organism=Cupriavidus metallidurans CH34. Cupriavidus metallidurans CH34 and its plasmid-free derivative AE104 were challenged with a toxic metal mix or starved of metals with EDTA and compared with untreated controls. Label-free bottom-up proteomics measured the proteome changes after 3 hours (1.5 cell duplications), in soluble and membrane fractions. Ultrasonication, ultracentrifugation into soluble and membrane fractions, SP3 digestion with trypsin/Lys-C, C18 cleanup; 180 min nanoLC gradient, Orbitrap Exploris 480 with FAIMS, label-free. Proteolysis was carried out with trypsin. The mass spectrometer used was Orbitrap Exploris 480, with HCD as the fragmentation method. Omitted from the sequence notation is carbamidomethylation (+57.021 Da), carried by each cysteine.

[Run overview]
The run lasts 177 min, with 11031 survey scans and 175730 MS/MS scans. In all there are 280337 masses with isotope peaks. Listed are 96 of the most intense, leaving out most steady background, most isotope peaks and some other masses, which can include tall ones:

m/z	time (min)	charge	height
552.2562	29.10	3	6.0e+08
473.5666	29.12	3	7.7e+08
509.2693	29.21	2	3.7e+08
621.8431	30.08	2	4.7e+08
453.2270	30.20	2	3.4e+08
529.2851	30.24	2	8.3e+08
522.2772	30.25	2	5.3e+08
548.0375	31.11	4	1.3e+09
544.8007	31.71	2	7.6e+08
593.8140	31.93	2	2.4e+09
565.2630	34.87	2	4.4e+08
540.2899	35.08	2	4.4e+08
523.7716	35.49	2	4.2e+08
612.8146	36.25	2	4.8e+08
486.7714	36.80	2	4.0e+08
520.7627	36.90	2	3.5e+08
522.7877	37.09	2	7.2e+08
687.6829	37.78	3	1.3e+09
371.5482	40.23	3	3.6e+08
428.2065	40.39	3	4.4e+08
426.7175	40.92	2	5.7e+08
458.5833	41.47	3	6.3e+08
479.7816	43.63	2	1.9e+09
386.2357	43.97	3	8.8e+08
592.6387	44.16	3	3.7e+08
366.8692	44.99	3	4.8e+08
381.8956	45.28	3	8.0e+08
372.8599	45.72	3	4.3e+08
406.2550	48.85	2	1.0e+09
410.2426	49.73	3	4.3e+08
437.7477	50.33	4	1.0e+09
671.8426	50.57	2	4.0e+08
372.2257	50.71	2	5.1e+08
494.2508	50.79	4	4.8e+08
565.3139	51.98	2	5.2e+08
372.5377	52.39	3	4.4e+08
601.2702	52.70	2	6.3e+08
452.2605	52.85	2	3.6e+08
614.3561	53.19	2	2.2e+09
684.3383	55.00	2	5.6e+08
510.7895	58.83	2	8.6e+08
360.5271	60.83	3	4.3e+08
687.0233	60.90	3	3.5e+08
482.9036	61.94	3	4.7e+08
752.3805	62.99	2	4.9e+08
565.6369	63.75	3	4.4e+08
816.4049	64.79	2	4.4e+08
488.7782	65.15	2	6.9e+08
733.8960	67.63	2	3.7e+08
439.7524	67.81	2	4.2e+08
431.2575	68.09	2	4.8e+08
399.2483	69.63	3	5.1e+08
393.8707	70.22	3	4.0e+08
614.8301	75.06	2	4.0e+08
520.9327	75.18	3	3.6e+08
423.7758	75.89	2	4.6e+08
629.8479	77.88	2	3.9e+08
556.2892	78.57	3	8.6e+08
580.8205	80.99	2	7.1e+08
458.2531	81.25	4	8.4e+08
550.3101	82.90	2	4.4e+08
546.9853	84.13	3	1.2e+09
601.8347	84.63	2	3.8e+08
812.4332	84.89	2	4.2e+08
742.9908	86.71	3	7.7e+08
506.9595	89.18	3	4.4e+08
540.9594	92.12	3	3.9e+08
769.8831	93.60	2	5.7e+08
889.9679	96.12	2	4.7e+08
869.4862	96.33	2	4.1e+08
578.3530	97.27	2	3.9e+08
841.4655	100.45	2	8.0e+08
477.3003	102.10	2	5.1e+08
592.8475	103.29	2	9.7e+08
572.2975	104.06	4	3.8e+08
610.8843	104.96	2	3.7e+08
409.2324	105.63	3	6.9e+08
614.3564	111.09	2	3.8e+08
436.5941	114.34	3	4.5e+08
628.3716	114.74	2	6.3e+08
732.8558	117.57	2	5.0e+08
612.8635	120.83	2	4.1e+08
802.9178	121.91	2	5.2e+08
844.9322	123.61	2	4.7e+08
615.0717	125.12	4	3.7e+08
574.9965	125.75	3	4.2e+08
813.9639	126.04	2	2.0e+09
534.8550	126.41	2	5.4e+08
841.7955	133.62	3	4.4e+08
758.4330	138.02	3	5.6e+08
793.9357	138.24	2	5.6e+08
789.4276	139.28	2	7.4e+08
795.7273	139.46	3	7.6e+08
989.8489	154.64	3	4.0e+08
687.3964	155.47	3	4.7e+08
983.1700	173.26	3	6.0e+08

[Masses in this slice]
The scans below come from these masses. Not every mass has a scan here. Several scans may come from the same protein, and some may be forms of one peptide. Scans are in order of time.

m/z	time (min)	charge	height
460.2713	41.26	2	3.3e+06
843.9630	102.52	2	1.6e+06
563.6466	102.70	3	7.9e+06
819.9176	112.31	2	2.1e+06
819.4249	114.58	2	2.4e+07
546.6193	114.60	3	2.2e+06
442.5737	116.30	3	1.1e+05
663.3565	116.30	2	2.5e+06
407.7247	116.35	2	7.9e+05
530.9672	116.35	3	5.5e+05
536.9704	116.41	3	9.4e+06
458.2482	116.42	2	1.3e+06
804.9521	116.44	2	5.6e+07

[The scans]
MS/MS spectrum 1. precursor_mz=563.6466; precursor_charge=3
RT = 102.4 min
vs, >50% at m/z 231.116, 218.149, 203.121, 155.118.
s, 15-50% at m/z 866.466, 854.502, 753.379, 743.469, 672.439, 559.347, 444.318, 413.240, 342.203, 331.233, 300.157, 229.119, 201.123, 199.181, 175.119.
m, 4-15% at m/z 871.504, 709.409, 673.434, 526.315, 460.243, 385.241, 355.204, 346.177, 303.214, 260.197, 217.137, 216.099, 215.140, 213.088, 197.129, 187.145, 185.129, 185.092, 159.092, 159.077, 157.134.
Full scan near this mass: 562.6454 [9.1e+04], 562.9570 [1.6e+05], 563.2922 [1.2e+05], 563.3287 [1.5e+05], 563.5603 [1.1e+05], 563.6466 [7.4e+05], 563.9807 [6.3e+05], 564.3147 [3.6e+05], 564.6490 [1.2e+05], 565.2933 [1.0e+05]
Peptide call: VMITTGSQQALDLIAK
Match confidence: 90%
Protein: Aminotransferase family protein (Rmet_2513, Q1LKD6)
Assignments: int(AL-CO) (157.134) | int(TG) (159.077) | int(AL) (185.129) | int(IT-CO) (187.145) | int(IT-H2O) (197.129) | y2-NH3+ (201.123) | a2+ (203.121) | int(IT) (215.140) | int(SQ) (216.099) | y2+ (218.149) | int(LD) (229.119) | b2+ (231.116) | int(ALD) (300.157) | y3+ (331.233) | int(LDL) (342.203) | int(MIT) (346.177) | int(ALDL) (413.240) | y4+ (444.318) | y5+ (559.347) | y6+ (672.439) | y7+ (743.469) | y8-NH3+ (854.502)

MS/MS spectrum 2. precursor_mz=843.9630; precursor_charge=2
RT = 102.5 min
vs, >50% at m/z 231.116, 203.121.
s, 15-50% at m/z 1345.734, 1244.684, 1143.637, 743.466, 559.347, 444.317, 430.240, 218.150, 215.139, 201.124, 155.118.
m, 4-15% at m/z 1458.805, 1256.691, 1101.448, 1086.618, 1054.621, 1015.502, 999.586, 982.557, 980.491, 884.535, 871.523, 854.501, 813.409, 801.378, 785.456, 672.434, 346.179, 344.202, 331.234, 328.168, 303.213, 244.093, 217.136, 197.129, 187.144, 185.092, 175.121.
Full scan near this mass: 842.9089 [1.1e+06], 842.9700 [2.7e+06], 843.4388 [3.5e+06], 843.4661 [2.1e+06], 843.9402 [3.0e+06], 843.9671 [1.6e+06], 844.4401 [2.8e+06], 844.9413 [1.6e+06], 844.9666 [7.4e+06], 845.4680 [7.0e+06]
Peptide call: unidentified

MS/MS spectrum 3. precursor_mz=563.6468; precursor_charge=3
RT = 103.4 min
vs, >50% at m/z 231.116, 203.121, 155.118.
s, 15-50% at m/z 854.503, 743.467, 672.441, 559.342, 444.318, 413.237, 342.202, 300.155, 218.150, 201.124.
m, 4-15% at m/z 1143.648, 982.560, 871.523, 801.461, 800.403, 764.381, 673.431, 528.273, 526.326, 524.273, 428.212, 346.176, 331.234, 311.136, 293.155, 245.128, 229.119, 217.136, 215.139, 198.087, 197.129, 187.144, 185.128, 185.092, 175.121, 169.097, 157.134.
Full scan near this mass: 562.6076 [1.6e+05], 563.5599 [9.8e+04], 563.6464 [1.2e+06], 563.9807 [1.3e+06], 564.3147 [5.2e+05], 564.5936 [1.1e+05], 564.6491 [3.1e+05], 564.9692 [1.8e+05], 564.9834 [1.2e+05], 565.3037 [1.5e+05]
Same precursor as scan 1. The peaks in common include that scan's b2+, y2+, y3+, y4+, y5+ and y7+.
Peptide call: VMITTGSQQALDLIAK
Match confidence: 99%
Protein: Aminotransferase family protein (Rmet_2513, Q1LKD6)
Assignments: int(AL-CO) (157.134) | int(AL) (185.128) | int(IT-CO) (187.144) | int(IT-H2O) (197.129) | y2-NH3+ (201.124) | a2+ (203.121) | int(IT) (215.139) | y2+ (218.150) | int(LD) (229.119) | b2+ (231.116) | int(ALD) (300.155) | y3+ (331.234) | int(LDL) (342.202) | int(ALDL) (413.237) | int(QALD) (428.212) | y4+ (444.318) | y5+ (559.342) | y7+ (743.467) | b8-H2O+ (800.403) | y8-NH3+ (854.503) | y8+ (871.523) | y9-NH3+ (982.560) | y11+ (1143.648)

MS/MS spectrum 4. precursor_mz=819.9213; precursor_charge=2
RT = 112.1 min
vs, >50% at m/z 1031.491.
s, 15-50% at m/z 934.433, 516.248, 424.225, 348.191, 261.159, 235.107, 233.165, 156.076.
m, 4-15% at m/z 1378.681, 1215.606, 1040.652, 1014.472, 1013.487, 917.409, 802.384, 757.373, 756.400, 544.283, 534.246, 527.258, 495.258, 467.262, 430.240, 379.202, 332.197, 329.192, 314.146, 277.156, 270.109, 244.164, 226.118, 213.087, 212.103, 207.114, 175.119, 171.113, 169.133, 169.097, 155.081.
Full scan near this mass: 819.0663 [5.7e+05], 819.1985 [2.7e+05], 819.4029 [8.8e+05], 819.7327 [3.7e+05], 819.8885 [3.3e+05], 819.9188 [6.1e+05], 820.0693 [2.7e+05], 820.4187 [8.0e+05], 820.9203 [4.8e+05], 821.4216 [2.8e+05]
Peptide call: FLYALPN[Deamidated]FQNPTGR
Match confidence: 55%
Close rivals: FLYALPNFQ[Deamidated]NPTGR [40%]
Protein: Aminotransferase family protein (Rmet_2513, Q1LKD6)
Assignments (best match): y1+ (175.119) | int(YA-CO) (207.114) | int(NP) (212.103) | int(PN[Deamidated]) (213.087) | a2+ (233.165) | int(YA) (235.107) | b2+ (261.159) | int(LY) (277.156) | int(LYA) (348.191) | b3+ (424.225) | y4+ (430.240) | a4+ (467.262) | b4+ (495.258) | y9++ (516.248) | y5-NH3+ (527.258) | y5+ (544.283) | y7-NH3+ (802.384) | y8-NH3+ (917.409) | y8+ (934.433) | y9-H2O+ (1013.487) | y9-NH3+ (1014.472) | y9+ (1031.491) | y11+ (1215.606) | y12+ (1378.681)

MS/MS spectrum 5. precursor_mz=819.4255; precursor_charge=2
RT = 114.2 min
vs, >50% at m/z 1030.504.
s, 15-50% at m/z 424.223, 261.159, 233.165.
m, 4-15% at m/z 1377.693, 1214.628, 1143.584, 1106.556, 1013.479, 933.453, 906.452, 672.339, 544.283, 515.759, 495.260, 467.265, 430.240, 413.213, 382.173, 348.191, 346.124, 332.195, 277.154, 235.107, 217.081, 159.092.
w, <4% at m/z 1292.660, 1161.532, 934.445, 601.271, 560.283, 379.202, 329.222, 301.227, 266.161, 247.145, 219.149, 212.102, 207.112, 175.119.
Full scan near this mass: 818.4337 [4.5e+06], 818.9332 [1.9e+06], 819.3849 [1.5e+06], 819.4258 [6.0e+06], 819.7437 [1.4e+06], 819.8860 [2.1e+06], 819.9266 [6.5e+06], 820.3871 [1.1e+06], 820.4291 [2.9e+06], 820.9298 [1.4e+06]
Peptide call: FLYALPNFQNPTGR
Match confidence: 99%
Protein: Aminotransferase family protein (Rmet_2513, Q1LKD6)
Assignments: y1+ (175.119) | int(YA-CO) (207.112) | int(PN) (212.102) | a2+ (233.165) | int(YA) (235.107) | b2+ (261.159) | int(LY) (277.154) | int(LYA) (348.191) | y4-NH3+ (413.213) | b3+ (424.223) | y4+ (430.240) | a4+ (467.265) | b4+ (495.260) | y9++ (515.759) | y5+ (544.283) | int(PNFQN) (601.271) | y6+ (672.339) | y8+ (933.453) | y9-NH3+ (1013.479) | y9+ (1030.504) | y10+ (1143.584) | y11+ (1214.628) | y12+ (1377.693)
Probable co-eluting peptide: TDEWSLAQFFHKE (2+, m/z 819.39): b2+ (217.081) | b3+ (346.124) | y4+ (560.283) | y7+ (906.452) | y9+ (1106.556)

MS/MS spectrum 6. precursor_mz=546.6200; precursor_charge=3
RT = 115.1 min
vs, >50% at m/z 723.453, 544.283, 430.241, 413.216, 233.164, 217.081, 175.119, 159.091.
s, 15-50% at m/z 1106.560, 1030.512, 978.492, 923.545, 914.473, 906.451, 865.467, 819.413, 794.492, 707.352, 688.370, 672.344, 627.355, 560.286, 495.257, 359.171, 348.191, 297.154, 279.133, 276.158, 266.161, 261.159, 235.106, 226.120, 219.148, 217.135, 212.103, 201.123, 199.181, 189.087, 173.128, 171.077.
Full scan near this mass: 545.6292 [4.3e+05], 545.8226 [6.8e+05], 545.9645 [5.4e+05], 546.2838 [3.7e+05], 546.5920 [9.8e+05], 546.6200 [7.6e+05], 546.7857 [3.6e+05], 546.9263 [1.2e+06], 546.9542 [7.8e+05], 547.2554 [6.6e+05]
The same neutral mass as scan 5, in a different charge state. Recurring here: that scan's b2+, b4+, y1+, y4+, y5+, y6+ and y9+.
Peptide call: FLYALPNFQNPTGR
Match confidence: 99%
Protein: Aminotransferase family protein (Rmet_2513, Q1LKD6)
Assignments: y1+ (175.119) | a2+ (233.164) | b2+ (261.159) | int(LYA) (348.191) | int(PNF) (359.171) | y4-NH3+ (413.216) | y4+ (430.241) | b4+ (495.257) | y5+ (544.283) | y6+ (672.344) | y7+ (819.413) | y9+ (1030.512)
Probable co-eluting peptide: TDEWSLAQFFHKE (3+, m/z 546.59): b2+ (217.081) | y4+ (560.286) | y5+ (707.352) | y7+ (906.451) | y9+ (1106.560)

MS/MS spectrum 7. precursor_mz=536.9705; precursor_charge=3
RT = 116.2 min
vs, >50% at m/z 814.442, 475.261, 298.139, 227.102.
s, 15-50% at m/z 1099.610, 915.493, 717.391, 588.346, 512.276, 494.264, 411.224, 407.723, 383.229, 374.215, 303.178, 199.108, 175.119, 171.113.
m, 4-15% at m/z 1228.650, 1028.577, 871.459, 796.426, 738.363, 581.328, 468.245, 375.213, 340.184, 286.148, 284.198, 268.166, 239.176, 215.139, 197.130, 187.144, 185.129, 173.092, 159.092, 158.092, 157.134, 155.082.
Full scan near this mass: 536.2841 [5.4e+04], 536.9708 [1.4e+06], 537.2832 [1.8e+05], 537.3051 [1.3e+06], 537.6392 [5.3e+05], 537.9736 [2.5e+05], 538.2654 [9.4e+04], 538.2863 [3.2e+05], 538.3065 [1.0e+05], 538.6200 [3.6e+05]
Peptide call: GLIPEALTPELTAGAR
Match confidence: 99%
Protein: Aminotransferase family protein (Rmet_2513, Q1LKD6)
Assignments: int(TA-H2O) (155.082) | int(AL-CO) (157.134) | y1-NH3+ (158.092) | b2+ (171.113) | int(TA) (173.092) | y1+ (175.119) | int(AL) (185.129) | int(LT-CO) (187.144) | int(LT-H2O) (197.130) | int(TP) (199.108) | int(LT) (215.139) | int(PE) (227.102) | b3+ (284.198) | y3-NH3+ (286.148) | int(PEA) (298.139) | y3+ (303.178) | int(IPE) (340.184) | y4+ (374.215) | int(ALTP) (383.229) | y8++ (407.723) | int(IPEA) (411.224) | y5+ (475.261) | b6+ (581.328) | y6+ (588.346) | y7+ (717.391) | y8-H2O+ (796.426) | y8+ (814.442) | y9+ (915.493) | y10+ (1028.577) | y11+ (1099.610) | y12+ (1228.650)

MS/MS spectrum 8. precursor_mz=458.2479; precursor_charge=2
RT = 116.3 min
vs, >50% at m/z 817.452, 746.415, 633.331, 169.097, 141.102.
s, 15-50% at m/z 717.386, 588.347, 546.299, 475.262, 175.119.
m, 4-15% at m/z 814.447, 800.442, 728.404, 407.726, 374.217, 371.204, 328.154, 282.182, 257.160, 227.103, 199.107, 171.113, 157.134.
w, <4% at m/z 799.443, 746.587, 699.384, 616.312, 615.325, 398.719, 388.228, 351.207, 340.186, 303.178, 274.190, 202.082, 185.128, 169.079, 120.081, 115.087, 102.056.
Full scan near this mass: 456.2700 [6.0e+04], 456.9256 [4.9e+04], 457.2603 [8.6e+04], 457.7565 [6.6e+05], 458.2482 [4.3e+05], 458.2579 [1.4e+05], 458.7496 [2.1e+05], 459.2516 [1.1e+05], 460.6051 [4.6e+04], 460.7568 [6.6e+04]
Relative to scan 7, the neutral mass is about 693.41 Da lighter. The two peak together, so the shorter may have broken off the longer in the ion source. Shared peaks include scan 7's y1+, y3+, y4+, y5+, y6+, y7+, y8+ and y8++.
Peptide call: TPELTAGAR
Match confidence: 99%
Protein: Aminotransferase family protein (Rmet_2513, Q1LKD6)
Assignments: imm. E (102.056) | a2+ (171.113) | y1+ (175.119) | b2+ (199.107) | y3+ (303.178) | b3+ (328.154) | int(PEL) (340.186) | y4+ (374.217) | y8-H2O++ (398.719) | y8++ (407.726) | y5+ (475.262) | y6+ (588.347) | y7-H2O+ (699.384) | y7+ (717.386) | y8+ (814.447)

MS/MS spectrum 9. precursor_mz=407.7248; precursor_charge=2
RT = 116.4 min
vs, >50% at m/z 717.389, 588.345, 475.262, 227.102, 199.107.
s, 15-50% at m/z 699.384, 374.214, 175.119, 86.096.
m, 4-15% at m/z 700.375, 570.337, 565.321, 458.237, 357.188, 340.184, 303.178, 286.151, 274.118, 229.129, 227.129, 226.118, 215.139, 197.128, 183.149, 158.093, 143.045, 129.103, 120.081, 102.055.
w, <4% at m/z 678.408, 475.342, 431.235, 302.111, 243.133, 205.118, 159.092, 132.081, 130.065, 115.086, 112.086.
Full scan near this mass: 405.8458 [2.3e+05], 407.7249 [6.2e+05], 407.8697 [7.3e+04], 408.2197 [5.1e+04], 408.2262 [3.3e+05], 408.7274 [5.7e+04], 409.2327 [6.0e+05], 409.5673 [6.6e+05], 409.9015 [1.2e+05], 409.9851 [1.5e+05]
Relative to scan 8, this peptide measures about 101.05 Da lighter. Shared peaks include that scan's y1+, y3+, y4+, y5+, y6+ and y7+. Moved by the same mass: scan 8's b3+ to 227.102 (b2+ here).
Peptide call: PELTAGAR
Match confidence: 99%
Protein: Aminotransferase family protein (Rmet_2513, Q1LKD6)
Assignments: imm. L/I (86.096) | imm. E (102.055) | imm. R-NH3 (112.086) | y1-NH3+ (158.093) | y1+ (175.119) | int(LT-H2O) (197.128) | a2+ (199.107) | int(LT) (215.139) | b2+ (227.102) | y2-NH3+ (229.129) | int(EL) (243.133) | y3-NH3+ (286.151) | y3+ (303.178) | b3+ (340.184) | y4-NH3+ (357.188) | y4+ (374.214) | y5-NH3+ (458.237) | y5+ (475.262) | y6-H2O+ (570.337) | y6+ (588.345) | y7-H2O+ (699.384) | y7+ (717.389)

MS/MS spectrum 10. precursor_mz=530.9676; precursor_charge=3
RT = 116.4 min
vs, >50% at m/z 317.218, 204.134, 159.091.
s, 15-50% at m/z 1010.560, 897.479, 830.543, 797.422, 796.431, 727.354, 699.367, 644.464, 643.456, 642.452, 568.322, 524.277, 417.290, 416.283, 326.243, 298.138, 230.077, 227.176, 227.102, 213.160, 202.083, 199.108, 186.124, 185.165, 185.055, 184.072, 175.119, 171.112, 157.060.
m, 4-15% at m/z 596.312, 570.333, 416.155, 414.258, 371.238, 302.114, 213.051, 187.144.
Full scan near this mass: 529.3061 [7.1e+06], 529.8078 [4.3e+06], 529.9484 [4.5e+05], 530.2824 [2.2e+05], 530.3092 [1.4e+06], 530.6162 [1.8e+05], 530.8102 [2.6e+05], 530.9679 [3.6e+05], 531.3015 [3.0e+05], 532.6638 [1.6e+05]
Peptide call: GLIPEALTPELT[Dehydrated]AGAR
Match confidence: 35%
Protein: Aminotransferase family protein (Rmet_2513, Q1LKD6), if the peptide is right
Assignments: b2+ (171.112) | y1+ (175.119) | y6+ (570.333) | y7+ (699.367) | y8+ (796.431) | y9+ (897.479) | y10+ (1010.560)

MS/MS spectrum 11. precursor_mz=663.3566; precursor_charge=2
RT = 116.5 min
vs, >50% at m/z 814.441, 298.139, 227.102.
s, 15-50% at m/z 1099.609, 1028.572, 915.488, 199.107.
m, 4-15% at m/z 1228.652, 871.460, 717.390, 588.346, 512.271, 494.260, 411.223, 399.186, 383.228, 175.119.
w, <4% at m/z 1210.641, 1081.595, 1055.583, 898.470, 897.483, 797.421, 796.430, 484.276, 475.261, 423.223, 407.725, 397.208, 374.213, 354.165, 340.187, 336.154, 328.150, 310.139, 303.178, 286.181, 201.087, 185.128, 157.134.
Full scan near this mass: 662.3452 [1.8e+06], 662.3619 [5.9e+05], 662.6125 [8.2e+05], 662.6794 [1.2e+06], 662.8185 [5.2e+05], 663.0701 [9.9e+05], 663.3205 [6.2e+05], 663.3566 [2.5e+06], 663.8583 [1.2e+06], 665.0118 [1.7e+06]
Compared with scan 7, this peptide measures about 283.19 Da lighter. Shared peaks include that scan's y6+, y7+, y8+, y8++, y9+, y10+, y11+ and y12+. Moved by the same mass: that scan's b6+ to 298.139 (b3+ here).
Peptide call: PEALTPELTAGAR
Match confidence: 99%
Protein: Aminotransferase family protein (Rmet_2513, Q1LKD6)
Assignments: int(AL-CO) (157.134) | y1+ (175.119) | int(AL) (185.128) | a2+ (199.107) | int(EA) (201.087) | b2+ (227.102) | b3+ (298.139) | y3+ (303.178) | int(TPE-H2O) (310.139) | int(TPE) (328.150) | int(PEL) (340.187) | y4+ (374.213) | a4+ (383.228) | y8++ (407.725) | b4+ (411.223) | y5+ (475.261) | a5+ (484.276) | b5-H2O+ (494.260) | b5+ (512.271) | y6+ (588.346) | y7+ (717.390) | y8-H2O+ (796.430) | y8-NH3+ (797.421) | y8+ (814.441) | y9-H2O+ (897.483) | y9-NH3+ (898.470) | y9+ (915.488) | y10+ (1028.572) | y11-H2O+ (1081.595) | y11+ (1099.609) | y12-H2O+ (1210.641) | y12+ (1228.652)

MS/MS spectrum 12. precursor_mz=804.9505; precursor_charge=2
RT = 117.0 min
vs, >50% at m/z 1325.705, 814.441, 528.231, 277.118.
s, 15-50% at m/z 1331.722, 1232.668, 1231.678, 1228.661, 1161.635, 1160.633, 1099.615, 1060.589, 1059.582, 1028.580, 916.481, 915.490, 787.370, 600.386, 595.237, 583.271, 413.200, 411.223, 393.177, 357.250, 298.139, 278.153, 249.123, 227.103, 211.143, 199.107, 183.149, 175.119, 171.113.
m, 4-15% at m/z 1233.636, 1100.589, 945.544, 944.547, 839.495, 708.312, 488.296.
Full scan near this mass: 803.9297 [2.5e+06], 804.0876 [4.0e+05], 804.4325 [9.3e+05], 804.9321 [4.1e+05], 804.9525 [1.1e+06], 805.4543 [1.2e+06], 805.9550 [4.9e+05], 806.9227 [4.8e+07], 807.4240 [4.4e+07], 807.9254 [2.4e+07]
Same neutral mass as scan 7, at another charge. Shared peaks include scan 7's b2+, y1+, y8+, y9+, y10+, y11+ and y12+.
Peptide call: GLIPEALTPELTAGAR
Match confidence: 99%
Protein: Aminotransferase family protein (Rmet_2513, Q1LKD6)
Assignments: b2+ (171.113) | y1+ (175.119) | int(PEA) (298.139) | int(IPEA) (411.223) | y8+ (814.441) | y9+ (915.490) | y10+ (1028.580) | y11+ (1099.615) | y12+ (1228.661) | y13+ (1325.705)

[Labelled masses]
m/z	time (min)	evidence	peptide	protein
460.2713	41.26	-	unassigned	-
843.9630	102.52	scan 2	unassigned	-
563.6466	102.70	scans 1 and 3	VMITTGSQQALDLIAK	Aminotransferase family protein (Q1LKD6)
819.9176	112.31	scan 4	FLYALPN[Deamidated]FQNPTGR (site uncertain)	Aminotransferase family protein (Q1LKD6)
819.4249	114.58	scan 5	FLYALPNFQNPTGR	Aminotransferase family protein (Q1LKD6)
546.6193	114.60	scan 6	FLYALPNFQNPTGR	Aminotransferase family protein (Q1LKD6)
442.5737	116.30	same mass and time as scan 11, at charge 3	PEALTPELTAGAR	Aminotransferase family protein (Q1LKD6)
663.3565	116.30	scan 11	PEALTPELTAGAR	Aminotransferase family protein (Q1LKD6)
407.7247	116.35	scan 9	PELTAGAR	Aminotransferase family protein (Q1LKD6)
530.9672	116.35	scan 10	GLIPEALTPELT[Dehydrated]AGAR (only a guess)	Aminotransferase family protein (Q1LKD6), if the peptide is right
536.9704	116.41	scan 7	GLIPEALTPELTAGAR	Aminotransferase family protein (Q1LKD6)
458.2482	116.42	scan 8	TPELTAGAR	Aminotransferase family protein (Q1LKD6)
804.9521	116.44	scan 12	GLIPEALTPELTAGAR	Aminotransferase family protein (Q1LKD6)

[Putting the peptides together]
- Scans 1, 3, 4, 5, 6, 7, 8, 9, 11 and 12: 6 peptides of Aminotransferase family protein (Rmet_2513, Q1LKD6). These scans cover residues 98-113 and 152-181 of its 404 residues. Scan 10 may belong here too.